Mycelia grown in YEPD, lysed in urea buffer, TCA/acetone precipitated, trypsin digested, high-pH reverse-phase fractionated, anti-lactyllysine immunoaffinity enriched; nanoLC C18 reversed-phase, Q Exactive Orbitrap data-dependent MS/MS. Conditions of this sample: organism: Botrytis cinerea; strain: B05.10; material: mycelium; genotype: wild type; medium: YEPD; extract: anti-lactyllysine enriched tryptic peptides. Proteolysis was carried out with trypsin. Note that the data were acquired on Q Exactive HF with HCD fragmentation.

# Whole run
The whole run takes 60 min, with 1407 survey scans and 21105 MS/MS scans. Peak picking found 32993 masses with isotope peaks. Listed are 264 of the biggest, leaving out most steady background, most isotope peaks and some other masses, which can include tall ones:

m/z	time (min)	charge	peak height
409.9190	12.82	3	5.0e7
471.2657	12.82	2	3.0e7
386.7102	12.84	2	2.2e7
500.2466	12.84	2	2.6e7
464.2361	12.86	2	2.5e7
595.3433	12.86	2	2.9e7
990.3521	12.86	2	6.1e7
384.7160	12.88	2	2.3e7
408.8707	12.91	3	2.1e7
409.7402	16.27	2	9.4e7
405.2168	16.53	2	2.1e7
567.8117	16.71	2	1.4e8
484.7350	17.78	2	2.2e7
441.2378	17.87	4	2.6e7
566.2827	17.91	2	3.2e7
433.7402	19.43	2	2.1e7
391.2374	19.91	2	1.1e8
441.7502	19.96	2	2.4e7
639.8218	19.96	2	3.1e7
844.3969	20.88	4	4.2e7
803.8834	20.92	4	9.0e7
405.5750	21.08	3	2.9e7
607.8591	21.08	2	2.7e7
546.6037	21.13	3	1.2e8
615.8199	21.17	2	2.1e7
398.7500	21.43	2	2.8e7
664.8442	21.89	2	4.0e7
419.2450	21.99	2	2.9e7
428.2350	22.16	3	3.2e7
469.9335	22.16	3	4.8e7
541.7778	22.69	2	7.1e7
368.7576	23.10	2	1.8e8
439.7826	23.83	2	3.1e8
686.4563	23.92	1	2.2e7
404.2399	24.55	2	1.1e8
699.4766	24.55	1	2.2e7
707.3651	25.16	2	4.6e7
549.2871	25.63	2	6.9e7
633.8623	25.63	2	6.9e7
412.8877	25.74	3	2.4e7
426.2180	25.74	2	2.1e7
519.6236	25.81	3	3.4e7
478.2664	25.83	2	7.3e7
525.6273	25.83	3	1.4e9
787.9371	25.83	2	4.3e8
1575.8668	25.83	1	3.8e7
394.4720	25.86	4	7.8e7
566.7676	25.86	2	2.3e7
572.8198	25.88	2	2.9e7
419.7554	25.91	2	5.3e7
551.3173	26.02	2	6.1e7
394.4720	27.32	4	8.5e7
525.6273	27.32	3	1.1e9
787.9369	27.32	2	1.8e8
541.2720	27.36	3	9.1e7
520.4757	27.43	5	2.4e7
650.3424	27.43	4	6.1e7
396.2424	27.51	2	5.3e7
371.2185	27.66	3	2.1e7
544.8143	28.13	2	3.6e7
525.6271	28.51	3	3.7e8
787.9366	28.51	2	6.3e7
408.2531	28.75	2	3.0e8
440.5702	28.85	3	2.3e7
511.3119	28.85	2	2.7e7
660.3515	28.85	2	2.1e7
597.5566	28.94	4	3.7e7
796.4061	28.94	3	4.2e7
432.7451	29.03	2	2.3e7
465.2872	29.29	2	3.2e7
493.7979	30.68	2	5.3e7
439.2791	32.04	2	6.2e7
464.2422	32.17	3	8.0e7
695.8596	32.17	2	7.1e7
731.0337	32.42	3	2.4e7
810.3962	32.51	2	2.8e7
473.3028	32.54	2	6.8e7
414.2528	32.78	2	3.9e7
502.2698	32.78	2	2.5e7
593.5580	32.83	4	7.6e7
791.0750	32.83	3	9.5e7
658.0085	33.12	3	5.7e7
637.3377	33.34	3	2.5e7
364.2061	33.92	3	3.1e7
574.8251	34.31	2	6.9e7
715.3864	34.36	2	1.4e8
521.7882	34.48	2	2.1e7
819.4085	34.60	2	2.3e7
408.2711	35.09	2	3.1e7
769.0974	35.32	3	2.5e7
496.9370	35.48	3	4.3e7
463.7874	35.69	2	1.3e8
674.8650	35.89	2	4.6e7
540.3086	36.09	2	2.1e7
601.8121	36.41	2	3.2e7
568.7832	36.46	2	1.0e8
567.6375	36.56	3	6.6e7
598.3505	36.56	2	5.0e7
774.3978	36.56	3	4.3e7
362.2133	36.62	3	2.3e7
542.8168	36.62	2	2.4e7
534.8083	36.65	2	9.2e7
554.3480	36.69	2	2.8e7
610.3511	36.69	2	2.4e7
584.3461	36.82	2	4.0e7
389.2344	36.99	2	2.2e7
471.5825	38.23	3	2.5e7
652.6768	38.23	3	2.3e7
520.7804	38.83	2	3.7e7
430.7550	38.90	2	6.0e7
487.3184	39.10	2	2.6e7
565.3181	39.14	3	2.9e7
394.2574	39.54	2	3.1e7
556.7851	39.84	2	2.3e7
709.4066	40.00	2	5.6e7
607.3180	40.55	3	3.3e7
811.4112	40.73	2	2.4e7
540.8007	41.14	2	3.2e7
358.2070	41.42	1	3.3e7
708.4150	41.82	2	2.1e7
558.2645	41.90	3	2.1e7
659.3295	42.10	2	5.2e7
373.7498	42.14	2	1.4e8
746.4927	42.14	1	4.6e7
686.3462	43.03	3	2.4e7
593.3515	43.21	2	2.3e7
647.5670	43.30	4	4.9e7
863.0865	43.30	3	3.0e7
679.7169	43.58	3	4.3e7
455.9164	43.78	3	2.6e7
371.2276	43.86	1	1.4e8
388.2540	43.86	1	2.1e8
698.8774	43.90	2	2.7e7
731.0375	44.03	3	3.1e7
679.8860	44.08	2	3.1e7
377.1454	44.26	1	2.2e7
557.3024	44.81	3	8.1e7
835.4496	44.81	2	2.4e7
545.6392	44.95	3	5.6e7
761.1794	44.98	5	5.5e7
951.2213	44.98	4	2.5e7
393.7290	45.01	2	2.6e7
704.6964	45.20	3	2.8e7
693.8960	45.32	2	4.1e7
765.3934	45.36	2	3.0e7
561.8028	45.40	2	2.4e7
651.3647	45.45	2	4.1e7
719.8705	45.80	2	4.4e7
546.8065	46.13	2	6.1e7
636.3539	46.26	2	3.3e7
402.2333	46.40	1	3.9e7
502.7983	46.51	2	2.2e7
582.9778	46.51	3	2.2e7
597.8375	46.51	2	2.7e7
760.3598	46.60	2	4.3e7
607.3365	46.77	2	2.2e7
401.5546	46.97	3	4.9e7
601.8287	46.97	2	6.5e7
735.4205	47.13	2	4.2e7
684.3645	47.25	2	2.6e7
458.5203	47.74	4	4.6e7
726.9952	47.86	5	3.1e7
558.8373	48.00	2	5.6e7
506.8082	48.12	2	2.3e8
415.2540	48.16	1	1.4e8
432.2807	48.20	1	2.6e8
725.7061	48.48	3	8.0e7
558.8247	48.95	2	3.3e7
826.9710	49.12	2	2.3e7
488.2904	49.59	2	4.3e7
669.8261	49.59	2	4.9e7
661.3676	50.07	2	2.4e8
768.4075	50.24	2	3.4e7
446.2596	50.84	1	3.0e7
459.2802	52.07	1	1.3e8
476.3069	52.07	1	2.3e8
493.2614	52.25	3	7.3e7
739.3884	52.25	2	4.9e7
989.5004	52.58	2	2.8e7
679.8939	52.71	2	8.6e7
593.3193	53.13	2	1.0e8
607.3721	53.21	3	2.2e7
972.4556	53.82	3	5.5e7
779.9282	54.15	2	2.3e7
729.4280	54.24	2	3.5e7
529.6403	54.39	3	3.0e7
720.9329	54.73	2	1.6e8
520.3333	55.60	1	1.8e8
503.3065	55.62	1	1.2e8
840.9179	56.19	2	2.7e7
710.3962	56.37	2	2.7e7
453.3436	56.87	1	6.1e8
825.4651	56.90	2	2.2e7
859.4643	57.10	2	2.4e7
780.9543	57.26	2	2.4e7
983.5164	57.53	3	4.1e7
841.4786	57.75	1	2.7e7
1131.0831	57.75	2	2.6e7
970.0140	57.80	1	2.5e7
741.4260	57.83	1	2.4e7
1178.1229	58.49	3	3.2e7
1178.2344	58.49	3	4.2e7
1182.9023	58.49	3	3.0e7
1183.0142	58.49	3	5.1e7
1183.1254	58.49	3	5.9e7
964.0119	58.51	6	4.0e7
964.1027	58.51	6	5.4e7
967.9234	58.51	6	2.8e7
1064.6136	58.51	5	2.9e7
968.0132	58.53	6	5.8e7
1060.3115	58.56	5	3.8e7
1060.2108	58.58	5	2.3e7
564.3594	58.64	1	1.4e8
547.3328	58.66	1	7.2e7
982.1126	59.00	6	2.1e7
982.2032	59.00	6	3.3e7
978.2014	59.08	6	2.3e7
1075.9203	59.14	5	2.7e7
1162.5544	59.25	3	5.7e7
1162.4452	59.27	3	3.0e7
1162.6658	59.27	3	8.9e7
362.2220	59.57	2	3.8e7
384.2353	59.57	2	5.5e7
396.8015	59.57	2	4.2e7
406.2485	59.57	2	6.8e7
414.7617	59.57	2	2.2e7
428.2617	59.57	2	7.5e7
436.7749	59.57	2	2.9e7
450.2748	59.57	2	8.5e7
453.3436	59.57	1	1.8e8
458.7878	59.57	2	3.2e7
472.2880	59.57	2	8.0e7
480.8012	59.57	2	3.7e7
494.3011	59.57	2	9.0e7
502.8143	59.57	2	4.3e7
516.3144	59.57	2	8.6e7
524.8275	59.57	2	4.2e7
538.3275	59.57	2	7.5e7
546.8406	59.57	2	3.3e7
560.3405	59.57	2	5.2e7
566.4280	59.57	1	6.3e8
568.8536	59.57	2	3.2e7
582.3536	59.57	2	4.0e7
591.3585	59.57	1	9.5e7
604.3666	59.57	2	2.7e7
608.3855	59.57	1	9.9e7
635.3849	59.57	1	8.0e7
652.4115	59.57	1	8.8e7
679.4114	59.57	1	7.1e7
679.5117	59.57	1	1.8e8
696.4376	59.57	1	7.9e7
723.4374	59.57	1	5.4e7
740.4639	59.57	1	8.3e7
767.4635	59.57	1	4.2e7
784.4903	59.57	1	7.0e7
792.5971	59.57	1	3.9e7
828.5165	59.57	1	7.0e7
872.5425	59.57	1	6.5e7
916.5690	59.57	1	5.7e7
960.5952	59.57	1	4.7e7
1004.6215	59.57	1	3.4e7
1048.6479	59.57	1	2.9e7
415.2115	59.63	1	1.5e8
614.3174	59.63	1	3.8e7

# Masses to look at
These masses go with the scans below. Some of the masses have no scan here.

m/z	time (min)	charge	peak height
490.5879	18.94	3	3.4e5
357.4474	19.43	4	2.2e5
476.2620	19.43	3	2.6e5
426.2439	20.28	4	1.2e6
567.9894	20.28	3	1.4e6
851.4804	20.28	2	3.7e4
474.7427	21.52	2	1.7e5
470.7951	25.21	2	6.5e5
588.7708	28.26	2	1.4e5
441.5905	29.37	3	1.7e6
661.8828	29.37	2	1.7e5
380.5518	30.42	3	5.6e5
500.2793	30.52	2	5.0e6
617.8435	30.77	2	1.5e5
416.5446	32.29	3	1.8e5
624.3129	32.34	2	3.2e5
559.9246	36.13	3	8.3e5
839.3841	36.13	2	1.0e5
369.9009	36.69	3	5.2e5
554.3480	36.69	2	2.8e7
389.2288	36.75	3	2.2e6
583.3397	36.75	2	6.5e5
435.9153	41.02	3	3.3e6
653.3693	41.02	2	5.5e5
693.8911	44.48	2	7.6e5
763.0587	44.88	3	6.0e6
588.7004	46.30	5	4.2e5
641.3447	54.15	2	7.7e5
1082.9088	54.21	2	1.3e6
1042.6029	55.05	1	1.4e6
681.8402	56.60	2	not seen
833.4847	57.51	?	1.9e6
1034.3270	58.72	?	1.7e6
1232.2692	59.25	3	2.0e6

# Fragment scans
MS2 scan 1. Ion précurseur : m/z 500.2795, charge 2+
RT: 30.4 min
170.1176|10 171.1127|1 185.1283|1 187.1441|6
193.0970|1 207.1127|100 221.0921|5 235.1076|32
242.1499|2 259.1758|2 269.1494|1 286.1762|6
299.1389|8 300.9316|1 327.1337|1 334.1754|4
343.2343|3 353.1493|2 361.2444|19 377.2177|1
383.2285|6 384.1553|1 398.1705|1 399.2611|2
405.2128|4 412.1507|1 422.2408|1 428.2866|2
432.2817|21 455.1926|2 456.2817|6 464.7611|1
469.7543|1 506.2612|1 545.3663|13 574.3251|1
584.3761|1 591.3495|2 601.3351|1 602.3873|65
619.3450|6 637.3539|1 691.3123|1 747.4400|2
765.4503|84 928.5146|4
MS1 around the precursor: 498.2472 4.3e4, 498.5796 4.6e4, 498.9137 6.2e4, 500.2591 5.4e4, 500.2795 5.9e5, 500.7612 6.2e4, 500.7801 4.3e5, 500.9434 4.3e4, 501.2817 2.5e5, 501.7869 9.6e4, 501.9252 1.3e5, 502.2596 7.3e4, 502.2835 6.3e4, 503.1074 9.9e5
Peak assignments: 361.24 is y2 +K[hydroxyisobutyryl]K | 432.28 is y3 +A | 545.37 is y4 +L | 602.39 is y5 +G | 765.45 is y6 +Y | 383.23 is y6^2 | 928.51 is y7 +Y | 464.76 is y7^2 | 235.11 is b2 +AY | 398.17 is b3 +Y | 455.19 is b4 +G | 343.23 is y2-H2O | 207.11 is a2 | 171.11 is GL internal | 185.13 is LA internal | 193.10 is YG-CO internal | 221.09 is YG internal | 242.15 is GLA internal | 286.18 is AK[hydroxyisobutyryl] internal | 299.14 is YY-CO internal | 327.13 is YY internal | 334.18 is YGL internal | 384.16 is YYG internal | 399.26 is LAK[hydroxyisobutyryl] internal | 405.21 is YGLA internal | 456.28 is GLAK[hydroxyisobutyryl] internal
What it could be:
- AYYGLAK[hydroxyisobutyryl]K (0.85)

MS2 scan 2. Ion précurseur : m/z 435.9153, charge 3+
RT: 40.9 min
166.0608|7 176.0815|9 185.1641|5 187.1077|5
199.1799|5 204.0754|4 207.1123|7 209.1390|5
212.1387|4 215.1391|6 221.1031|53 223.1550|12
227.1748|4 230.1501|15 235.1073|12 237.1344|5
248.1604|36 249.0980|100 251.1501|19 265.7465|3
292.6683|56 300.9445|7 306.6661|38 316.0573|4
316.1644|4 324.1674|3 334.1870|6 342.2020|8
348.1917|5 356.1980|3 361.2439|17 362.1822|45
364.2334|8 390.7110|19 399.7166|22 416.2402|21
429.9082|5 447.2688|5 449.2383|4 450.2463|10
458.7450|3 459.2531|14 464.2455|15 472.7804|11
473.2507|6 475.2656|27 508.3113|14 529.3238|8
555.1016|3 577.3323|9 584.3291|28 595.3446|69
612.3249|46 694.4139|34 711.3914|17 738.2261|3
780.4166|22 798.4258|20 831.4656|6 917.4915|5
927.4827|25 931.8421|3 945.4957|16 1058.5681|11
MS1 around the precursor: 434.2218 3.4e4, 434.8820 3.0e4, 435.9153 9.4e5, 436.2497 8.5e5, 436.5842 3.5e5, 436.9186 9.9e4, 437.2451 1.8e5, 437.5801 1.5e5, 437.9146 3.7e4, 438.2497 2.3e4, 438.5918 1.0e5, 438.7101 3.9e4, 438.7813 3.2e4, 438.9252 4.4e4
Peak assignments: 248.16 is y2 +TK | 361.24 is y3 +L | 508.31 is y4 +F | 595.34 is y5 +S | 694.41 is y6 +V | 831.47 is y7 +H | 416.24 is y7^2 | 472.78 is y8^2 +L | 529.32 is y9^2 +I | 249.10 is b2 +[Gln->pyro-Glu]-QH | 362.18 is b3 +I | 475.27 is b4 +L | 612.32 is b5 +H | 306.67 is b5^2 | 711.39 is b6 +V | 356.20 is b6^2 | 798.43 is b7 +S | 399.72 is b7^2 | 945.50 is b8 +F | 473.25 is b8^2 | 1058.57 is b9 +L | 230.15 is y2-H2O | 577.33 is y5-H2O | 780.42 is b7-H2O | 390.71 is b7-H2O^2 | 927.48 is b8-H2O | 464.25 is b8-H2O^2 | 221.10 is a2 | 334.19 is a3 | 447.27 is a4 | 584.33 is a5 | 429.91 is p-H2O^3 | 187.11 is VS internal | 199.18 is IL-CO internal | 207.11 is SF-CO internal | 209.14 is HV-CO internal | 215.14 is LT internal | 223.16 is HI-CO internal | 227.17 is IL internal | 235.11 is SF internal | 237.13 is HV internal | 251.15 is HI internal | 324.17 is HVS internal | 348.19 is SFL internal | 364.23 is HIL internal | 449.24 is SFLT internal
What it could be:
- [Gln->pyro-Glu]-QHILHVSFLTK (0.99)

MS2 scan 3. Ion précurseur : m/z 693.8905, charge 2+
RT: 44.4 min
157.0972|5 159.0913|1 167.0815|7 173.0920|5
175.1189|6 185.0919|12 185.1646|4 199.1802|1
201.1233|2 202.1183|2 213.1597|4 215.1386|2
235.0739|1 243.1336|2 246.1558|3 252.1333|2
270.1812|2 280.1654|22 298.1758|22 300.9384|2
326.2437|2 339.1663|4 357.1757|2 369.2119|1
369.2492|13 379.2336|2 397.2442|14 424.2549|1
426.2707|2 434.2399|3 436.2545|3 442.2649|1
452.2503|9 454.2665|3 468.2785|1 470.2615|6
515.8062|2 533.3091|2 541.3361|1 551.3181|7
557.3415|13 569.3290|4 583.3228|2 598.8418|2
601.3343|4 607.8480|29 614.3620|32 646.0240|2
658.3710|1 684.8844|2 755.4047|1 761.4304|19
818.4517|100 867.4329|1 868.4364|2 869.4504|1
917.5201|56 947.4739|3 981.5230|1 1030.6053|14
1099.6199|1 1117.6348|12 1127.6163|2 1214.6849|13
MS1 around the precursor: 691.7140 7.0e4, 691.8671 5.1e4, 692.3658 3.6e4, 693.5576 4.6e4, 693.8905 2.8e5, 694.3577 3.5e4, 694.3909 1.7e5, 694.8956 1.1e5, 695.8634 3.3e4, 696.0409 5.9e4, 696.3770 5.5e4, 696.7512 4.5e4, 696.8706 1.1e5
Peak assignments: 175.12 is y1 +R | 246.16 is y2 +A | 557.34 is y4 +PK[hydroxyisobutyryl] | 614.36 is y5 +G | 761.43 is y6 +F | 818.45 is y7 +G | 917.52 is y8 +V | 1030.61 is y9 +L | 515.81 is y9^2 | 1117.63 is y10 +S | 1214.68 is y11 +P | 607.85 is y11^2 | 658.37 is y12^2 +T | 173.09 is b2 +AT | 357.18 is b4 +PS | 470.26 is b5 +L | 569.33 is b6 +V | 1099.62 is y10-H2O | 598.84 is y11-H2O^2 | 252.13 is b3-H2O | 339.17 is b4-H2O | 452.25 is b5-H2O | 551.32 is b6-H2O | 755.40 is b8-H2O | 442.26 is a5 | 541.34 is a6 | 684.88 is p-H2O^2 | 157.10 is VG internal | 167.08 is PS-H2O internal | 185.09 is PS internal | 185.16 is LV-CO internal | 201.12 is SL internal | 213.16 is LV internal | 270.18 is LVG internal | 280.17 is PSL-H2O internal | 298.18 is PSL internal | 369.21 is GPK[hydroxyisobutyryl] internal | 397.24 is PSLV internal | 454.27 is PSLVG internal | 601.33 is PSLVGF internal
What it could be:
- ATPSLVGFGPK[hydroxyisobutyryl]AR (0.90)

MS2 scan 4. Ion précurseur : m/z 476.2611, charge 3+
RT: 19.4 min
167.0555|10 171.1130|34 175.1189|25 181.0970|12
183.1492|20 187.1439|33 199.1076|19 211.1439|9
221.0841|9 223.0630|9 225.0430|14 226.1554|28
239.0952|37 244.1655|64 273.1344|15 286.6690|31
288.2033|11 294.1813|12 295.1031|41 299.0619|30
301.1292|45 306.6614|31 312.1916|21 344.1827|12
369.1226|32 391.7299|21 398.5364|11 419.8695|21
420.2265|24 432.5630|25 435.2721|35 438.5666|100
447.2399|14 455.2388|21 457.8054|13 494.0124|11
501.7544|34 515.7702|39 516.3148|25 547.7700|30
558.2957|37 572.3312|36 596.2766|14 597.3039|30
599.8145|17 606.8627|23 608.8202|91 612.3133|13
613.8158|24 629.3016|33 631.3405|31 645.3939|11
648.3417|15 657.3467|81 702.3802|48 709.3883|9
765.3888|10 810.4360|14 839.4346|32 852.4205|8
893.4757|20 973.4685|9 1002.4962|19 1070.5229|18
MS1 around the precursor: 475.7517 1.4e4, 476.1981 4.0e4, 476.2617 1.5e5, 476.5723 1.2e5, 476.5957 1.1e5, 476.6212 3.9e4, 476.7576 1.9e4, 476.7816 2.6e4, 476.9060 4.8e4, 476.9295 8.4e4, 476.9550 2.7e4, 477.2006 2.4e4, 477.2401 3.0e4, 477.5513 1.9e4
Peak assignments: 244.17 is y2 +PK | 516.31 is y5 +GSK | 631.34 is y6 +D | 702.38 is y7 +A | 839.43 is y8 +H | 420.23 is y8^2 | 1002.50 is y9 +Y | 501.75 is y9^2 | 558.30 is y10^2 +L | 608.82 is y11^2 +T | 657.35 is y12^2 +P | 438.57 is y12^3 | 211.14 is b2 +LP | 312.19 is b3 +T | 226.16 is y2-H2O | 599.81 is y11-H2O^2 | 648.34 is y12-H2O^2 | 294.18 is b3-H2O | 183.15 is a2 | 612.31 is PTLYH internal
What it could be:
- LPTLYHADGSKPK (0.99)

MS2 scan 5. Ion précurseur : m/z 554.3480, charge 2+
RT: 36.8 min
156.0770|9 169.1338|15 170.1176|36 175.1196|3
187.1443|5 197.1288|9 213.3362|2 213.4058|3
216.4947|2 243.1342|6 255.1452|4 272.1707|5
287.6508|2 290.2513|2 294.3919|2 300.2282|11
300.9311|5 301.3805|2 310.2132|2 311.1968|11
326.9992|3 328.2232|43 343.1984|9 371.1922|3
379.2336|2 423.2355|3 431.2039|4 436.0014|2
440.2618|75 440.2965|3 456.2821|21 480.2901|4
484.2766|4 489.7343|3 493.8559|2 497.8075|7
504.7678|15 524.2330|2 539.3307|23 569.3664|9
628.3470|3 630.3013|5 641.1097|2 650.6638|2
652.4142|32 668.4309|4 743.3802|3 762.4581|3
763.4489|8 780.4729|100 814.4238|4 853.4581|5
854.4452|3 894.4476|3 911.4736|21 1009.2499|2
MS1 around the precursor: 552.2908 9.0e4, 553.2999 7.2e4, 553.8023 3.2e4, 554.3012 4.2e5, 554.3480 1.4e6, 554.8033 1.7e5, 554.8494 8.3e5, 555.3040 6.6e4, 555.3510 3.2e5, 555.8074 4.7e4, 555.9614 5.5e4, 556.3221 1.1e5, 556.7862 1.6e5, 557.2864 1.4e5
Peak assignments: 175.12 is y1 +R | 272.17 is y2 +P | 440.26 is y4 +PA | 539.33 is y5 +V | 652.41 is y6 +L | 780.47 is y7 +Q | 497.81 is y8^2 +K[hydroxyisobutyryl] | 328.22 is b2 +LK[hydroxyisobutyryl] | 456.28 is b3 +Q | 569.37 is b4 +L | 668.43 is b5 +V | 255.15 is y2-NH3 | 423.24 is y4-NH3 | 763.45 is y7-NH3 | 310.21 is b2-H2O | 311.20 is b2-NH3 | 300.23 is a2 | 169.13 is VP-CO internal | 197.13 is VP internal | 343.20 is K[hydroxyisobutyryl]Q internal
What it could be:
- LK[hydroxyisobutyryl]QLVPAPR (0.90)

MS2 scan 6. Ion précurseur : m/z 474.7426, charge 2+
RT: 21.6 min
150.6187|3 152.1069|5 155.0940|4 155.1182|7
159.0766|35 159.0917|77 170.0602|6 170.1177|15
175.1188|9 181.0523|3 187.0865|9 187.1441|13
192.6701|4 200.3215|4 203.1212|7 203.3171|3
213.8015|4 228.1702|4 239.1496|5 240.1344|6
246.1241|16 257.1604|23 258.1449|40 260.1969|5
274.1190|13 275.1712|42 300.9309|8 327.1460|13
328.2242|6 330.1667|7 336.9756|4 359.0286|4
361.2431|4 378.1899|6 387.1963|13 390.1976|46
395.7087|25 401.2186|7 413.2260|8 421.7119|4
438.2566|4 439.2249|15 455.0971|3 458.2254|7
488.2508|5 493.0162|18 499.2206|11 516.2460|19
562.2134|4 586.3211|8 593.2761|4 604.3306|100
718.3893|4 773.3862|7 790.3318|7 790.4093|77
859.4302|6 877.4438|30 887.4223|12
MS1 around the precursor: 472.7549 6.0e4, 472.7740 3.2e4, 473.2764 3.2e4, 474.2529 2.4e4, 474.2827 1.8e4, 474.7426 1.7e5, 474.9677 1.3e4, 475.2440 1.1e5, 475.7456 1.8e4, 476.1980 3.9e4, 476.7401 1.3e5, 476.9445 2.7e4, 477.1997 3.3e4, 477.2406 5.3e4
Peak assignments: 275.17 is y2 +QK | 390.20 is y3 +D | 604.33 is y4 +K[hydroxyisobutyryl] | 790.41 is y5 +W | 395.71 is y5^2 | 877.44 is y6 +S | 439.22 is y6^2 | 159.08 is b2 +AS | 257.16 is y2-H2O | 258.14 is y2-NH3 | 586.32 is y4-H2O | 773.39 is y5-NH3 | 387.20 is y5-NH3^2 | 859.43 is y6-H2O | 327.15 is b3-H2O | 246.12 is SW-CO internal | 274.12 is SW internal | 330.17 is K[hydroxyisobutyryl]D internal | 401.22 is WK[hydroxyisobutyryl] internal | 458.23 is K[hydroxyisobutyryl]DQ internal | 488.25 is SWK[hydroxyisobutyryl] internal | 516.25 is WK[hydroxyisobutyryl]D internal | 159.09 is imm. W
What it could be:
- ASWK[hydroxyisobutyryl]DQK (0.90)

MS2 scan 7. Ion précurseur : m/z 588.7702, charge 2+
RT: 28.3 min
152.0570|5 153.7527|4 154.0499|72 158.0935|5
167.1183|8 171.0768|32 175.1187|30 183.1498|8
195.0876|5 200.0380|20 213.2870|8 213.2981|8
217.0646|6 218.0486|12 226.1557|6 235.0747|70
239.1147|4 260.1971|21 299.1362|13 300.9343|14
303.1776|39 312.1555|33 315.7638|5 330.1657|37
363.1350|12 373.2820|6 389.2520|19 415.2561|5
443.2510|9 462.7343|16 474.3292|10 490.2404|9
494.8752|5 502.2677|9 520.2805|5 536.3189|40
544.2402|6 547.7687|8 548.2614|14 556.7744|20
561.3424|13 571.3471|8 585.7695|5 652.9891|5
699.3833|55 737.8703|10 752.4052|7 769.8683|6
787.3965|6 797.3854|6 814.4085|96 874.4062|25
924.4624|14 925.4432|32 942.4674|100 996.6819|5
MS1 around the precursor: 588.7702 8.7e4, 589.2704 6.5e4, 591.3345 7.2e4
Peak assignments: 175.12 is y1 +R | 389.25 is y2 +K[hydroxyisobutyryl] | 536.32 is y3 +F | 699.38 is y4 +Y | 814.41 is y5 +D | 942.47 is y6 +Q | 235.07 is b2 +SM[Oxidation] | 363.14 is b3 +Q | 158.09 is y1-NH3 | 797.39 is y5-NH3 | 924.46 is y6-H2O | 925.44 is y6-NH3 | 462.73 is y6-H2O^2 | 171.08 is b2-CH4SO | 217.06 is b2-H2O | 299.14 is b3-CH4SO | 556.77 is p-CH4SO^2
What it could be:
- SM[Oxidation]QDYFK[hydroxyisobutyryl]R (0.90)

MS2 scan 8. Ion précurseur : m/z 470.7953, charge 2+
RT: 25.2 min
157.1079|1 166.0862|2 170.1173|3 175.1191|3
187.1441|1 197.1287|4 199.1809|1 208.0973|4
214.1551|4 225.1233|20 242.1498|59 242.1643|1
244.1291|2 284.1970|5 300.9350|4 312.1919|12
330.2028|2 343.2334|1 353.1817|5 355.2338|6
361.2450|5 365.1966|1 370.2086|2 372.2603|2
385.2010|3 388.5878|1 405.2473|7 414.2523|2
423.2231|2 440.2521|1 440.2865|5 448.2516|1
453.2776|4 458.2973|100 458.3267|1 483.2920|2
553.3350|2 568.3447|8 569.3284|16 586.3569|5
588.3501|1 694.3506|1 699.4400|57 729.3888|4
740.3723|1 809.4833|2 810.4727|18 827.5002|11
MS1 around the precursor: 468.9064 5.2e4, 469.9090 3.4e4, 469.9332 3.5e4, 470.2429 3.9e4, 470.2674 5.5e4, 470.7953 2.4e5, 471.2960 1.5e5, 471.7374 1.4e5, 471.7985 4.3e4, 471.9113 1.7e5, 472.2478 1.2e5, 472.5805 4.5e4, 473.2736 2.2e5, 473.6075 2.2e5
Peak assignments: 361.25 is y2 +K[hydroxyisobutyryl]K | 458.30 is y3 +P | 586.36 is y4 +Q | 699.44 is y5 +L | 827.50 is y6 +Q | 414.25 is y6^2 | 242.15 is b2 +IQ | 355.23 is b3 +L | 483.29 is b4 +Q | 343.23 is y2-H2O | 440.29 is y3-H2O | 568.34 is y4-H2O | 569.33 is y4-NH3 | 810.47 is y6-NH3 | 225.12 is b2-NH3 | 214.16 is a2 | 284.20 is PK[hydroxyisobutyryl]-CO internal | 312.19 is PK[hydroxyisobutyryl] internal | 370.21 is QLQ internal | 440.25 is QPK[hydroxyisobutyryl] internal | 553.34 is LQPK[hydroxyisobutyryl] internal
What it could be:
- IQLQPK[hydroxyisobutyryl]K (0.80)
- IQLQPKK[hydroxyisobutyryl] (0.05)

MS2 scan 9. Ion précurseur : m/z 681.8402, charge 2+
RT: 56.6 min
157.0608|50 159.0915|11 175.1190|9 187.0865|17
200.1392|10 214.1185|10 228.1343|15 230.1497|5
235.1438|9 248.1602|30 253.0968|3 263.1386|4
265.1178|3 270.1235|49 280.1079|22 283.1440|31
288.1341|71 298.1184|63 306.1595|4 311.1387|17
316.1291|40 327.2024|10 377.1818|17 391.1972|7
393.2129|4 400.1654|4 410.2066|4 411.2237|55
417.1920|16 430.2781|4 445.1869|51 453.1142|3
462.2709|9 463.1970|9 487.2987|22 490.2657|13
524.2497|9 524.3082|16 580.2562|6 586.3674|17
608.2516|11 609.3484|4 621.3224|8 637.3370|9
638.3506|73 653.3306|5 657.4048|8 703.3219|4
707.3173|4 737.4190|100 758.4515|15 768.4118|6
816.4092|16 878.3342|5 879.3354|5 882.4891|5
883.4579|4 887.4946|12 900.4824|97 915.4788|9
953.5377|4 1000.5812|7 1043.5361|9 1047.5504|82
Peak assignments: 248.16 is y2 +TK | 411.22 is y3 +Y | 524.31 is y4 +I | 638.35 is y5 +N | 737.42 is y6 +V | 900.48 is y7 +Y | 1047.55 is y8 +F | 316.13 is b2 +EW | 463.20 is b3 +F | 230.15 is y2-H2O | 393.21 is y3-H2O | 621.32 is y5-NH3 | 883.46 is y7-NH3 | 298.12 is b2-H2O | 445.19 is b3-H2O | 608.25 is b4-H2O | 707.32 is b5-H2O | 288.13 is a2 | 200.14 is NI-CO internal | 214.12 is VN internal | 228.13 is NI internal | 235.14 is YV-CO internal | 263.14 is YV internal | 265.12 is YT internal | 283.14 is FY-CO internal | 311.14 is FY internal | 327.20 is VNI internal | 377.18 is YVN internal | 391.20 is NIY internal | 410.21 is FYV internal | 490.27 is YVNI internal | 524.25 is FYVN internal | 159.09 is imm. W
What it could be:
- EWFYVNIYTK (0.99)

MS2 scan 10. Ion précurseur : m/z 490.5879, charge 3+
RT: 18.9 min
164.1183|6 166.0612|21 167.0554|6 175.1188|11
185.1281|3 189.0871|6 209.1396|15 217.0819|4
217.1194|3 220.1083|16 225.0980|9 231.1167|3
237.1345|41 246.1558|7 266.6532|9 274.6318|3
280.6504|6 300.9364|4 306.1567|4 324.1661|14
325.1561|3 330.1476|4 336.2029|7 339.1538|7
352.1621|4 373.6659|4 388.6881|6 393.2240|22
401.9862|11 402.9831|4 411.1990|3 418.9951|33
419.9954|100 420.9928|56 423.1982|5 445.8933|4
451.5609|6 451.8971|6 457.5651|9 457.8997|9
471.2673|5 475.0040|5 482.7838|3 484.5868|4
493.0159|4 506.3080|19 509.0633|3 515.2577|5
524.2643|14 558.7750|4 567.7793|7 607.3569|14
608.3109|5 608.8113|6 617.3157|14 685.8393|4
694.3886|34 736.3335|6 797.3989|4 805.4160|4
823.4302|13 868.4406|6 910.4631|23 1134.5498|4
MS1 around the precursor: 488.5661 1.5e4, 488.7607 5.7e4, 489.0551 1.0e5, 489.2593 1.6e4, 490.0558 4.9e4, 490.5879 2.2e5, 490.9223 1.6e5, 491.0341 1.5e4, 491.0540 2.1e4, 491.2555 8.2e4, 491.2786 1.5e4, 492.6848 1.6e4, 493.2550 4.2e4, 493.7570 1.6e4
Peak assignments: 175.12 is y1 +R | 246.16 is y2 +A | 393.22 is y3 +F | 506.31 is y4 +L | 607.36 is y5 +T | 694.39 is y6 +S | 823.43 is y7 +E | 910.46 is y8 +S | 524.26 is y9^2 +H | 1134.55 is y10 +S | 567.78 is y10^2 | 617.32 is y11^2 +V | 685.84 is y12^2 +H | 457.57 is y12^3 | 237.13 is b2 +VH | 336.20 is b3 +V | 280.65 is b5^2 +SH | 324.17 is b6^2 +S | 388.69 is b7^2 +E | 805.42 is y7-H2O | 515.26 is y9-H2O^2 | 558.78 is y10-H2O^2 | 608.31 is y11-H2O^2 | 423.20 is b8-H2O^2 | 209.14 is a2 | 484.59 is p-H2O^3 | 189.09 is ST internal | 217.08 is SE internal | 225.10 is SH internal | 411.20 is VSHS internal | 457.90 is y12^3 13C | 608.81 is y11-H2O^2 13C
What it could be:
- VHVSHSESTLFAR (0.99)

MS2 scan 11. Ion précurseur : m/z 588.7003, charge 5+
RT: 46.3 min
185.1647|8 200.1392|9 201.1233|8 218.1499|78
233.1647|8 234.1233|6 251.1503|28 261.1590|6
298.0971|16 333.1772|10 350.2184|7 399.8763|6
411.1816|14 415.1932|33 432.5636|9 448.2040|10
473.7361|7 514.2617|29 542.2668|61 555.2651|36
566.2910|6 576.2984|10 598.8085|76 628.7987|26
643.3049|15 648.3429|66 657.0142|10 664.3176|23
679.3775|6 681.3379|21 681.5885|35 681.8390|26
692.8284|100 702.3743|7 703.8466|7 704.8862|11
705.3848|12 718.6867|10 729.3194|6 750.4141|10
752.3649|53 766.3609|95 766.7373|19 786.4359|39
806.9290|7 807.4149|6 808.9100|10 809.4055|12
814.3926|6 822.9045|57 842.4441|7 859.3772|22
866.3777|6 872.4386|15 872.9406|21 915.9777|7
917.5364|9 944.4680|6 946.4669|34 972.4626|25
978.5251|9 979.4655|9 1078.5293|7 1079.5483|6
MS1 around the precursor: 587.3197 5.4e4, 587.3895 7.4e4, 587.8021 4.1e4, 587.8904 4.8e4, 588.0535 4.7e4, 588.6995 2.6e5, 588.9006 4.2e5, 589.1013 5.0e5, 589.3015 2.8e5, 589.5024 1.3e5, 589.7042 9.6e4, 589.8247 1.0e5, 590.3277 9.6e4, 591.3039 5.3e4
Peak assignments: 218.15 is y2 +AK | 333.18 is y3 +D | 448.20 is y4 +D | 576.30 is y5 +K | 786.44 is y7 +PL | 946.47 is y8 +C[Carbamidomethyl] | 473.74 is y8^2 | 542.27 is y9^2 +H | 598.81 is y10^2 +L | 648.34 is y11^2 +V | 432.56 is y11^3 | 704.89 is y12^2 +L | 806.93 is y14^2 +GF | 842.44 is y15^2 +A | 915.98 is y16^2 +F | 809.41 is y21^3 | 415.19 is b3 +REE | 514.26 is b4 +V | 643.30 is b5 +E | 859.38 is b7 +SE | 972.46 is b8 +L | 555.27 is b9^2 +H | 628.80 is b10^2 +F | 664.32 is b11^2 +A | 692.83 is b12^2 +G | 766.36 is b13^2 +F | 822.90 is b14^2 +L | 872.44 is b15^2 +V | 718.69 is b18^3 +LHC[Carbamidomethyl] | 200.14 is y2-H2O | 201.12 is y2-NH3 | 814.39 is b14-NH3^2 | 944.47 is a8 | 233.16 is FL-CO internal | 251.15 is LH internal | 261.16 is FL internal | 298.10 is HC[Carbamidomethyl] internal | 350.22 is VLH internal | 411.18 is LHC[Carbamidomethyl] internal | 705.38 is y12^2 13C | 872.94 is b15^2 13C
What it could be:
- REEVESELHFAGFLVLHC[Carbamidomethyl]PLKDDAK (0.99)

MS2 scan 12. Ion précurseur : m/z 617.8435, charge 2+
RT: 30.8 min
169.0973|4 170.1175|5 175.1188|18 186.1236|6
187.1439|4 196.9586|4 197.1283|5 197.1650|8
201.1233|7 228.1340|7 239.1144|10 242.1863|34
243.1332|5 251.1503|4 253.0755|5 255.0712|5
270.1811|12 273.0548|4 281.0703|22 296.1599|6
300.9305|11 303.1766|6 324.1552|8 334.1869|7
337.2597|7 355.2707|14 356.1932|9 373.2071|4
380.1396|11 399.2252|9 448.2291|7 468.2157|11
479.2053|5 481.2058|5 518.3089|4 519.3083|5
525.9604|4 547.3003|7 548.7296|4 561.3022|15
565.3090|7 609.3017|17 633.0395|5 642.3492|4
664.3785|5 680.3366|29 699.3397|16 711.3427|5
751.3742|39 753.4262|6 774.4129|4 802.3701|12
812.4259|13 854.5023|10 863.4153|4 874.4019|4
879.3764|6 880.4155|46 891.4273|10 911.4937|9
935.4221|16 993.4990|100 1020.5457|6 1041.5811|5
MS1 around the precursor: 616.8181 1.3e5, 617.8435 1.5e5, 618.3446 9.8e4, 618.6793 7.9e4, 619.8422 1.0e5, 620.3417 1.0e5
Peak assignments: 175.12 is y1 +R | 609.30 is y5 | 680.34 is y6 +A | 751.37 is y7 +A | 880.42 is y8 +E | 993.50 is y9 +L | 561.30 is y10^2 +K | 242.19 is b2 +LK | 355.27 is b3 +L | 337.26 is b3-H2O | 243.13 is LE internal
What it could be:
- LKLEAAGFTER (0.98)

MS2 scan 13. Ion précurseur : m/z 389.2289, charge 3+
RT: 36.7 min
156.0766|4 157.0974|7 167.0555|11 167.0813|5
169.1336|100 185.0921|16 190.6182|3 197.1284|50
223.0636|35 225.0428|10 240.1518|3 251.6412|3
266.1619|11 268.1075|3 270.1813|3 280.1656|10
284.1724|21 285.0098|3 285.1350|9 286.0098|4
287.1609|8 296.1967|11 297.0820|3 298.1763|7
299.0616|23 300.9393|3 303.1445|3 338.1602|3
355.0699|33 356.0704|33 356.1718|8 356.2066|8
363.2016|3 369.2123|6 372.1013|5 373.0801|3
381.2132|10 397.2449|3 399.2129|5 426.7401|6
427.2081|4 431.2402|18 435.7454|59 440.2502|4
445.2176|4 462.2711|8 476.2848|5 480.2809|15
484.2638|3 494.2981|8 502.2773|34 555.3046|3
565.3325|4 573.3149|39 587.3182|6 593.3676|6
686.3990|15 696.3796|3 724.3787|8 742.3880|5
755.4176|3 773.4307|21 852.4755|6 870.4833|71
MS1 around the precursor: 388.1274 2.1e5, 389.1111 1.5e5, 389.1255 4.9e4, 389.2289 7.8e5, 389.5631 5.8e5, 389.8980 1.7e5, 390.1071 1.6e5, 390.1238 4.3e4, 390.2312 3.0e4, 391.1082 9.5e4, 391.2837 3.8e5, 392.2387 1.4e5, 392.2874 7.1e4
Peak assignments: 284.17 is y2 +HK | 431.24 is y3 +F | 502.28 is y4 +A | 251.64 is y4^2 | 573.31 is y5 +A | 287.16 is y5^2 | 686.40 is y6 +L | 773.43 is y7 +S | 870.48 is y8 +P | 435.75 is y8^2 | 356.21 is y10^3 +PV | 197.13 is b2 +VP | 296.20 is b3 +V | 480.28 is b5 +PS | 593.37 is b6 +L | 266.16 is y2-H2O | 484.26 is y4-H2O | 755.42 is y7-H2O | 852.48 is y8-H2O | 426.74 is y8-H2O^2 | 462.27 is b5-H2O | 169.13 is a2 | 157.10 is PS-CO internal | 167.08 is PS-H2O internal | 185.09 is PS internal | 280.17 is PSL-H2O internal | 285.14 is FH internal | 298.18 is PSL internal | 356.17 is AFH internal | 369.21 is PSLA internal | 381.21 is PVPS internal | 397.24 is VPSL internal | 427.21 is AAFH internal | 440.25 is PSLAA internal | 494.30 is PVPSL internal | 565.33 is PVPSLA internal | 587.32 is PSLAAF internal
What it could be:
- VPVPSLAAFHK (0.99)

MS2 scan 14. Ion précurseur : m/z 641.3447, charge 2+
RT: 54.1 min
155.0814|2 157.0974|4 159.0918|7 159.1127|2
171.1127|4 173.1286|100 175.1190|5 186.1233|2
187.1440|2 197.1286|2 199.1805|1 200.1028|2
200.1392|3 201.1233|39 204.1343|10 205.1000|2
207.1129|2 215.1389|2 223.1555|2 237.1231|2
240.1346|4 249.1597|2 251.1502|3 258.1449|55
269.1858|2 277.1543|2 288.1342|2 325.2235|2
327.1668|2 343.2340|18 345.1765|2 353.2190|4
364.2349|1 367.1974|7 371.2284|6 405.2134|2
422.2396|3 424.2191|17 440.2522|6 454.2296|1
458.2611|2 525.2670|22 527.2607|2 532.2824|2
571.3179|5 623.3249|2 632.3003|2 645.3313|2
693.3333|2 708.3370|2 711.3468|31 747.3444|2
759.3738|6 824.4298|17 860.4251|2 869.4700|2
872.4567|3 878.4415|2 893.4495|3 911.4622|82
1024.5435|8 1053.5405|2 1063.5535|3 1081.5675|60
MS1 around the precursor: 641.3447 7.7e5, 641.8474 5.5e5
Peak assignments: 204.13 is y2 +GK | 367.20 is y3 +Y | 424.22 is y4 +G | 525.27 is y5 +T | 711.35 is y6 +W | 824.43 is y7 +L | 911.46 is y8 +S | 1024.54 is y9 +I | 1081.57 is y10 +G | 201.12 is b2 +SL | 258.14 is b3 +G | 371.23 is b4 +I | 458.26 is b5 +S | 186.12 is y2-H2O | 693.33 is y6-H2O | 893.45 is y8-H2O | 1063.55 is y10-H2O | 532.28 is y10-H2O^2 | 240.13 is b3-H2O | 353.22 is b4-H2O | 440.25 is b5-H2O | 173.13 is a2 | 343.23 is a4 | 171.11 is LG internal | 288.13 is WT internal | 159.09 is imm. W
What it could be:
- SLGISLWTGYGK (0.99)

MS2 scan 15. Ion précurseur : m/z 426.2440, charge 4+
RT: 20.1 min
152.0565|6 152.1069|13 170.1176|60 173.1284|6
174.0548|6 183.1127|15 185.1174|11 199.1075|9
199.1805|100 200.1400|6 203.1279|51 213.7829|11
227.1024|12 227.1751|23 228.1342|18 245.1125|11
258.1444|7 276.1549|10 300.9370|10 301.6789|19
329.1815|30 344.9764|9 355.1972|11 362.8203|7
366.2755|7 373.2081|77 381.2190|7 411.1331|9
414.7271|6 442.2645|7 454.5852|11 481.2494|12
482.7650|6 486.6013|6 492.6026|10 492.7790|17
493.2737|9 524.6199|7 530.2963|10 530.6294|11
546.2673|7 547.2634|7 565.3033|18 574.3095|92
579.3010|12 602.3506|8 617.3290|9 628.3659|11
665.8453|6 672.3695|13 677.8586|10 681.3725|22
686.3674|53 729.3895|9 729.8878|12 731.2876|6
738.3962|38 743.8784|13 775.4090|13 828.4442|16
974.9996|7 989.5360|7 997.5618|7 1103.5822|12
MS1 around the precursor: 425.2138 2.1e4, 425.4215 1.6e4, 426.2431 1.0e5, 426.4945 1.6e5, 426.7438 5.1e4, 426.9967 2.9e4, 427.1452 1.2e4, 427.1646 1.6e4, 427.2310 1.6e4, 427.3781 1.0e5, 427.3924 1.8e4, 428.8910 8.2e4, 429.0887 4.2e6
Peak assignments: 276.15 is y2 +EK | 373.21 is y3 +P | 602.35 is y5 +TK | 301.68 is y5^2 | 828.44 is y7 +PE | 414.73 is y7^2 | 492.78 is y8^2 +R | 574.31 is y9^2 +Y | 681.37 is y10^2 +K[hydroxyisobutyryl] | 454.59 is y10^3 | 738.40 is y11^2 +N | 492.60 is y11^3 | 530.30 is y12^3 +L | 227.18 is b2 +LL | 258.14 is y2-H2O | 355.20 is y3-H2O | 565.30 is y9-H2O^2 | 672.37 is y10-H2O^2 | 729.39 is y11-H2O^2 | 729.89 is y11-NH3^2 | 199.18 is a2 | 199.11 is PE-CO internal | 200.14 is LN-CO internal | 227.10 is PE internal | 228.13 is LN internal | 329.18 is NK[hydroxyisobutyryl] internal | 442.26 is LNK[hydroxyisobutyryl] internal | 546.27 is YRPE internal | 530.63 is y12^3 13C
What it could be:
- LLNK[hydroxyisobutyryl]YRPETKPEK (0.90)

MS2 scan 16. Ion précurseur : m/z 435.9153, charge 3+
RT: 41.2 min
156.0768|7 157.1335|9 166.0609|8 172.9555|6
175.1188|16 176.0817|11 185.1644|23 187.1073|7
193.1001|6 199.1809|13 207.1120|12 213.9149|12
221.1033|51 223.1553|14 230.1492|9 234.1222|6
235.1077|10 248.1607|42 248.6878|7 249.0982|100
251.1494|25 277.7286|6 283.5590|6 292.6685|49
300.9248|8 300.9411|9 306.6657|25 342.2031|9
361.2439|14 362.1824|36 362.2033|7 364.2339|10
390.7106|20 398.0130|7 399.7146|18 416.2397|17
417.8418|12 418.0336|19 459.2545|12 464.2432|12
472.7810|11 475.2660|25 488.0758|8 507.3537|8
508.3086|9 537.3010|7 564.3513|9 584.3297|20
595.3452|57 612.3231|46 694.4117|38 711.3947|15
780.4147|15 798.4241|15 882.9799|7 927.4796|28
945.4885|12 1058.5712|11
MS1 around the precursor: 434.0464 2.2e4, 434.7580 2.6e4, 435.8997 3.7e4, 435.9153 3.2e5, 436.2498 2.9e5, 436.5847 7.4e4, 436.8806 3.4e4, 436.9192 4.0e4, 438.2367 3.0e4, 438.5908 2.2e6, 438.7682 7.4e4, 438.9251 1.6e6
The same precursor as scan 2 and at about the same time. Shared peaks include scan 2's b9, y2, y3, y4, y5, y6, y7^2 and y8^2.
Peak assignments: 248.16 is y2 +TK | 361.24 is y3 +L | 508.31 is y4 +F | 595.35 is y5 +S | 694.41 is y6 +V | 416.24 is y7^2 +H | 472.78 is y8^2 +L | 249.10 is b2 +[Gln->pyro-Glu]-QH | 362.18 is b3 +I | 475.27 is b4 +L | 612.32 is b5 +H | 306.67 is b5^2 | 711.39 is b6 +V | 798.42 is b7 +S | 399.71 is b7^2 | 945.49 is b8 +F | 1058.57 is b9 +L | 230.15 is y2-H2O | 780.41 is b7-H2O | 390.71 is b7-H2O^2 | 927.48 is b8-H2O | 464.24 is b8-H2O^2 | 221.10 is a2 | 584.33 is a5 | 187.11 is VS internal | 207.11 is SF-CO internal | 223.16 is HI-CO internal | 235.11 is SF internal | 251.15 is HI internal | 364.23 is HIL internal
What it could be:
- [Gln->pyro-Glu]-QHILHVSFLTK (0.99)

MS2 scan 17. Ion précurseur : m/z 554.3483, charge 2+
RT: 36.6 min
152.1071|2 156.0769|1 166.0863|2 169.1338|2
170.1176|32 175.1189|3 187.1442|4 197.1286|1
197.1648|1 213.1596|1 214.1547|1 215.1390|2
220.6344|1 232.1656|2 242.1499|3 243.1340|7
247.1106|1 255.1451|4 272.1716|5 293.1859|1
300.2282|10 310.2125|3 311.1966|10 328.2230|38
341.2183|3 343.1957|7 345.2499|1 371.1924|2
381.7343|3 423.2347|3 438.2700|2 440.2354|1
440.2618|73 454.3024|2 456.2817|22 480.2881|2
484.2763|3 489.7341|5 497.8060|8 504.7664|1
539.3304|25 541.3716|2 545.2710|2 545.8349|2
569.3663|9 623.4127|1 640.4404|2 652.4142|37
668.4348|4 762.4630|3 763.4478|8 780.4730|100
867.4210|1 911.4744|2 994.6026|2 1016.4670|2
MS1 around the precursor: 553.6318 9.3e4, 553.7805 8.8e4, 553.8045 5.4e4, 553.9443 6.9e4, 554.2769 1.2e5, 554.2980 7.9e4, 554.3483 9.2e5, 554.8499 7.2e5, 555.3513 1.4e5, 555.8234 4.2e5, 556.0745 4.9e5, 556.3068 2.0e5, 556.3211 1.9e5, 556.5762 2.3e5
The same precursor as scan 5 and at about the same time. The peaks in common include scan 5's b5, y1, y2, y4, y5, y6, y7 and y8^2.
Peak assignments: 175.12 is y1 +R | 272.17 is y2 +P | 440.26 is y4 +PA | 220.63 is y4^2 | 539.33 is y5 +V | 652.41 is y6 +L | 780.47 is y7 +Q | 994.60 is y8 +K[hydroxyisobutyryl] | 497.81 is y8^2 | 328.22 is b2 +LK[hydroxyisobutyryl] | 456.28 is b3 +Q | 569.37 is b4 +L | 668.43 is b5 +V | 255.15 is y2-NH3 | 423.23 is y4-NH3 | 763.45 is y7-NH3 | 310.21 is b2-H2O | 311.20 is b2-NH3 | 438.27 is b3-H2O | 300.23 is a2 | 541.37 is a4 | 640.44 is a5 | 545.83 is p-NH3^2 | 169.13 is VP-CO internal | 197.13 is VP internal | 213.16 is LV internal | 214.15 is QL-CO internal | 242.15 is QL internal | 341.22 is QLV internal | 343.20 is K[hydroxyisobutyryl]Q internal
What it could be:
- LK[hydroxyisobutyryl]QLVPAPR (0.90)

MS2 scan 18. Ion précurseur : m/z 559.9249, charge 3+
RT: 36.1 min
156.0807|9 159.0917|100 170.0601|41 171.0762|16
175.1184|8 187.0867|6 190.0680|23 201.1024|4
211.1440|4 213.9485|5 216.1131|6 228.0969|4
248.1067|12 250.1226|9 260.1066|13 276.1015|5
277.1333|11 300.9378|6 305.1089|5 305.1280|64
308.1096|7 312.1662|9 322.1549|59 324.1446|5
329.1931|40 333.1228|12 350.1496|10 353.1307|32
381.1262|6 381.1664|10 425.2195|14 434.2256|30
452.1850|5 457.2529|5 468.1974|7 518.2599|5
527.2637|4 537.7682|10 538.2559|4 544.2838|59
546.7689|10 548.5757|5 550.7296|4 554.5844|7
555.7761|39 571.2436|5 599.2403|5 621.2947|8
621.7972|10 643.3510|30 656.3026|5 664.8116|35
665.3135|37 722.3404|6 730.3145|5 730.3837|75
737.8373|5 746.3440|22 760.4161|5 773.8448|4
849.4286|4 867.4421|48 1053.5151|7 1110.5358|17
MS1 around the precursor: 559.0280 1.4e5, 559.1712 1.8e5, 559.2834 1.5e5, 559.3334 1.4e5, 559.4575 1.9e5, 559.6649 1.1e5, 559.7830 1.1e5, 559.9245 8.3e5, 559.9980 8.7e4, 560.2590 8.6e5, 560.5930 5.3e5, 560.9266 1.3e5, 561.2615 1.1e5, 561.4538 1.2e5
Peak assignments: 175.12 is y1 +R | 329.19 is y3 +PG | 457.25 is y4 +Q | 544.28 is y5 +S | 643.35 is y6 +V | 730.38 is y7 +S | 867.44 is y8 +H | 434.23 is y8^2 | 1053.52 is y9 +W | 527.26 is y9^2 | 1110.54 is y10 +G | 555.78 is y10^2 | 621.29 is y11^2 +M | 664.81 is y12^2 +S | 746.34 is y13^2 +Y | 350.15 is b2 +WY | 312.17 is y3-NH3 | 849.43 is y8-H2O | 425.22 is y8-H2O^2 | 518.26 is y9-H2O^2 | 546.77 is y10-H2O^2 | 656.30 is y12-NH3^2 | 322.15 is a2 | 276.10 is SMG internal | 324.14 is WH internal | 381.17 is GWH internal | 468.20 is GWHS internal | 159.09 is imm. W | 621.80 is y11^2 13C | 665.31 is y12^2 13C
What it could be:
- WYSMGWHSVSQPGR (0.99)

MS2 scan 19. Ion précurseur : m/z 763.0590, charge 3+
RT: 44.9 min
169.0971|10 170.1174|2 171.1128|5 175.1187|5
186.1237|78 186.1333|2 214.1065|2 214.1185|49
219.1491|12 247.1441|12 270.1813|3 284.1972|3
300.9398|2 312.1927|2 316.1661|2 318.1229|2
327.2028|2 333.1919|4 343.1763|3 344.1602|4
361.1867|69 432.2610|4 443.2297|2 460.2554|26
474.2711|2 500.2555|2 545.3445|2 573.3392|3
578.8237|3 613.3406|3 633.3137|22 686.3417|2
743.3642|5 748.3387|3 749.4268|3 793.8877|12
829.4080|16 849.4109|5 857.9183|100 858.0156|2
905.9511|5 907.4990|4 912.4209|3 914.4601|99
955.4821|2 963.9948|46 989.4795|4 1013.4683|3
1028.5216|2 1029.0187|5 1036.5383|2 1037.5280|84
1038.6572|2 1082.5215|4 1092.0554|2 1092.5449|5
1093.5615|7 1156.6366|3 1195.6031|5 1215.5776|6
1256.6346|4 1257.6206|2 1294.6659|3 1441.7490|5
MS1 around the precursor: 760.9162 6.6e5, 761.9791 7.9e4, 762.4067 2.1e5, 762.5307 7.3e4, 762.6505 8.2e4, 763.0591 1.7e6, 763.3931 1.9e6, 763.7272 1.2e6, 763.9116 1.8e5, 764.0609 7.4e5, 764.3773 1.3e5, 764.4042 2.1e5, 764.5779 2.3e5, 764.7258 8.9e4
Peak assignments: 175.12 is y1 +R | 633.31 is y5 | 748.34 is y6 +D | 989.48 is y8 +QL | 1215.58 is y10 +PE | 686.34 is y11^2 +R | 743.36 is y12^2 +N | 793.89 is y13^2 +T | 829.41 is y14^2 +A | 857.92 is y15^2 +G | 914.46 is y16^2 +I | 963.99 is y17^2 +V | 1037.53 is y18^2 +F | 214.12 is b2 +NV | 361.19 is b3 +F | 460.26 is b4 +V | 573.34 is b5 +I | 318.12 is y2-NH3 | 849.41 is y15-NH3^2 | 905.95 is y16-NH3^2 | 955.48 is y17-NH3^2 | 1028.52 is y18-H2O^2 | 1029.02 is y18-NH3^2 | 343.18 is b3-H2O | 344.16 is b3-NH3 | 443.23 is b4-NH3 | 186.12 is a2 | 333.19 is a3 | 432.26 is a4 | 545.34 is a5 | 171.11 is IG internal | 219.15 is VF-CO internal | 247.14 is VF internal | 270.18 is VIG internal
What it could be:
- NVFVIGATNRPEQLDNALC[Carbamidomethyl]R (0.99)

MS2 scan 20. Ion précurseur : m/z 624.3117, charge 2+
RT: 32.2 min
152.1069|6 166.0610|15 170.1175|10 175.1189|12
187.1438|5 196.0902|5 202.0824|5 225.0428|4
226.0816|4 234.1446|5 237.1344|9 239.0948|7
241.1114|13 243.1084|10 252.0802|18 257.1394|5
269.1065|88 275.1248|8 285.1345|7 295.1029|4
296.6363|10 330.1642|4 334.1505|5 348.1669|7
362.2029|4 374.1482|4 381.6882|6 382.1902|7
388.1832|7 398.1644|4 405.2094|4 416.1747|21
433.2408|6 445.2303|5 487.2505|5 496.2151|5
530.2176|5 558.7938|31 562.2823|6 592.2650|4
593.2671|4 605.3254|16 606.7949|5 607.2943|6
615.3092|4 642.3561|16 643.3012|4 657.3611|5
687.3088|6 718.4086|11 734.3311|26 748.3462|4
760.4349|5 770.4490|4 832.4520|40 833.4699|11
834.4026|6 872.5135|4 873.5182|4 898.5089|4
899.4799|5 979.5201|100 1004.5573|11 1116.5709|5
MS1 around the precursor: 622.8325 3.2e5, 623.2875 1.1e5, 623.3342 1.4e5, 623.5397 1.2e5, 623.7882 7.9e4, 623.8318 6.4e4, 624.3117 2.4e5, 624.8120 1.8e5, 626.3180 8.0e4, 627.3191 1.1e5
Peak assignments: 175.12 is y1 +R | 405.21 is y3 +TE | 605.33 is y5 +TV | 718.41 is y6 +L | 832.45 is y7 +N | 979.52 is y8 +F | 1116.57 is y9 +H | 558.79 is y9^2 | 269.11 is b2 +MH | 416.17 is b3 +F | 530.22 is b4 +N | 643.30 is b5 +L | 487.25 is y4-NH3 | 398.16 is b3-H2O | 241.11 is a2 | 388.18 is a3 | 615.31 is p-H2O^2 | 257.14 is HF-CO internal | 285.13 is HF internal | 330.16 is VTE internal
What it could be:
- MHFNLTVTER (0.99)

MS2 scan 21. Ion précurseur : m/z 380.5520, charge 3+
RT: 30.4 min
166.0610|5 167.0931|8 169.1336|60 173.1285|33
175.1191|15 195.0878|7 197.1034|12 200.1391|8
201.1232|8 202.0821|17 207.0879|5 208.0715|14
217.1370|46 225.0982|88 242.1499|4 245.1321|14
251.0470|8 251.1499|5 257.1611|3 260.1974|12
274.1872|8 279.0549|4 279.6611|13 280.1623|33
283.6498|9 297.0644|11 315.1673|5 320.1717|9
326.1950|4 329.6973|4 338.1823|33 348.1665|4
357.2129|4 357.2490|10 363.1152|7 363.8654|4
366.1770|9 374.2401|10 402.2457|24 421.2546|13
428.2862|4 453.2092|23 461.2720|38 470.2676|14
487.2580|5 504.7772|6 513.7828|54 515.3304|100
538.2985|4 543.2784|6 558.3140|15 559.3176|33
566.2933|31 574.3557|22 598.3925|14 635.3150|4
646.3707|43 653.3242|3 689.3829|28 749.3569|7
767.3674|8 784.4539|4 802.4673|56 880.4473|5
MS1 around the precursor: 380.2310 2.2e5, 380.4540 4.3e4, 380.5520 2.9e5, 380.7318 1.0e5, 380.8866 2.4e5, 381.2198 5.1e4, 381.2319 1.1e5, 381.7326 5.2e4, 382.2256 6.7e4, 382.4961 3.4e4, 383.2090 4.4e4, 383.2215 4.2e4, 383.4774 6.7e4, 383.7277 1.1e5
Peak assignments: 260.20 is y2 +IK | 374.24 is y3 +N | 461.27 is y4 +S | 574.36 is y5 +L | 689.38 is y6 +D | 802.47 is y7 +L | 470.27 is y8^2 +H | 513.78 is y9^2 +S | 201.12 is b2 +LS | 338.18 is b3 +H | 566.29 is b5 +LD | 283.65 is b5^2 | 880.45 is b8 +LSN | 357.21 is y3-NH3 | 784.45 is y7-H2O | 504.78 is y9-H2O^2 | 320.17 is b3-H2O | 173.13 is a2 | 538.30 is a5 | 315.17 is LSN internal | 366.18 is HLD internal | 453.21 is SHLD internal
What it could be:
- LSHLDLSNIK (0.99)

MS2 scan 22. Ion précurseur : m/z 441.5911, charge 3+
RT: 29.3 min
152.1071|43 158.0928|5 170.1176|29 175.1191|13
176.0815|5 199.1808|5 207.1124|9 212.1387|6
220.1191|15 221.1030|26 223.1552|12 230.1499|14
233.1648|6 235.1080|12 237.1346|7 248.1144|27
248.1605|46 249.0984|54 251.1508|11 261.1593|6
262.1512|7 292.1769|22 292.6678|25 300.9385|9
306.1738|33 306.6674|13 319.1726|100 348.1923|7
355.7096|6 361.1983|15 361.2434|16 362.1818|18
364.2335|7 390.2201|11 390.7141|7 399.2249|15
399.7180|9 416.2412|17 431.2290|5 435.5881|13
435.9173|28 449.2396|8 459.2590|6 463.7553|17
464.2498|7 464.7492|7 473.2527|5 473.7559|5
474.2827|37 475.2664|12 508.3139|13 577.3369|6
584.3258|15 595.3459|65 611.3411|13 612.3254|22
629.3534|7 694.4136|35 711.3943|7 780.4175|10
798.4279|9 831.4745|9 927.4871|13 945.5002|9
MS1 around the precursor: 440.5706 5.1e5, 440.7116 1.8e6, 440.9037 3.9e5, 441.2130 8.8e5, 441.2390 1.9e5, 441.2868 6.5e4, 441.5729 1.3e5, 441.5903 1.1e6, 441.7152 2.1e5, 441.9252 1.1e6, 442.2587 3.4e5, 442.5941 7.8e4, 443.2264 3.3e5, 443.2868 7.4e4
Compared with scan 2, the neutral mass is about 17.03 Da heavier. Recurring here: scan 2's y2, y3, y4, y5, y6, y7 and y7^2. Shifted by that mass: scan 2's b5 to 629.35.
Peak assignments: 248.16 is y2 +TK | 361.24 is y3 +L | 508.31 is y4 +F | 595.35 is y5 +S | 694.41 is y6 +V | 831.47 is y7 +H | 416.24 is y7^2 | 629.35 is b5 | 230.15 is y2-H2O | 577.34 is y5-H2O | 248.11 is b2-H2O | 249.10 is b2-NH3 | 361.20 is b3-H2O | 362.18 is b3-NH3 | 474.28 is b4-H2O | 475.27 is b4-NH3 | 611.34 is b5-H2O | 612.33 is b5-NH3 | 306.17 is b5-H2O^2 | 306.67 is b5-NH3^2 | 711.39 is b6-NH3 | 355.71 is b6-H2O^2 | 798.43 is b7-NH3 | 399.22 is b7-H2O^2 | 399.72 is b7-NH3^2 | 945.50 is b8-NH3 | 473.25 is b8-NH3^2 | 435.59 is p-H2O^3 | 435.92 is p-NH3^3 | 207.11 is SF-CO internal | 223.16 is HI-CO internal | 233.16 is FL-CO internal | 235.11 is SF internal | 237.13 is HV internal | 251.15 is HI internal | 261.16 is FL internal | 348.19 is SFL internal | 364.23 is HIL internal | 449.24 is SFLT internal | 473.76 is b8-NH3^2 13C
What it could be:
- QHILHVSFLTK (0.99)

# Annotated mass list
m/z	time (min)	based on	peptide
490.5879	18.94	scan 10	VHVSHSESTLFAR
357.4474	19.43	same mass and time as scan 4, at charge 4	LPTLYHADGSKPK
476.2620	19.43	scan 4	LPTLYHADGSKPK
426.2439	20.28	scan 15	LLNK[hydroxyisobutyryl]YRPETKPEK
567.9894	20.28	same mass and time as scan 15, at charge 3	LLNK[hydroxyisobutyryl]YRPETKPEK
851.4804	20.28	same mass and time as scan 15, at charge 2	LLNK[hydroxyisobutyryl]YRPETKPEK
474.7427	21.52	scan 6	ASWK[hydroxyisobutyryl]DQK
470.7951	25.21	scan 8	IQLQPK[hydroxyisobutyryl]K (site uncertain)
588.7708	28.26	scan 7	SM[Oxidation]QDYFK[hydroxyisobutyryl]R
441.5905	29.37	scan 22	QHILHVSFLTK
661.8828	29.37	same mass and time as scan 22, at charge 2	QHILHVSFLTK
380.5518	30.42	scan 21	LSHLDLSNIK
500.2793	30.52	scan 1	AYYGLAK[hydroxyisobutyryl]K
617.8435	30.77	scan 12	LKLEAAGFTER
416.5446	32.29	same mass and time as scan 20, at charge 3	MHFNLTVTER
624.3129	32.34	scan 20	MHFNLTVTER
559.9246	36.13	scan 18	WYSMGWHSVSQPGR
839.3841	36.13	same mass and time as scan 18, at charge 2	WYSMGWHSVSQPGR
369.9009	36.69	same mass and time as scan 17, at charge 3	LK[hydroxyisobutyryl]QLVPAPR
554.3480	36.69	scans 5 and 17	LK[hydroxyisobutyryl]QLVPAPR
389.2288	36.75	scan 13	VPVPSLAAFHK
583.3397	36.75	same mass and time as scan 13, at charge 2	VPVPSLAAFHK
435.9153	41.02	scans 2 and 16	[Gln->pyro-Glu]-QHILHVSFLTK
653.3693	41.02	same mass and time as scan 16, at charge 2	[Gln->pyro-Glu]-QHILHVSFLTK
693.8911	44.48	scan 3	ATPSLVGFGPK[hydroxyisobutyryl]AR
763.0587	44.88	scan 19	NVFVIGATNRPEQLDNALC[Carbamidomethyl]R
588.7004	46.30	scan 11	REEVESELHFAGFLVLHC[Carbamidomethyl]PLKDDAK
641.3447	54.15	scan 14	SLGISLWTGYGK
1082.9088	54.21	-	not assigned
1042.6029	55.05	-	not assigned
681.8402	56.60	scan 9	EWFYVNIYTK
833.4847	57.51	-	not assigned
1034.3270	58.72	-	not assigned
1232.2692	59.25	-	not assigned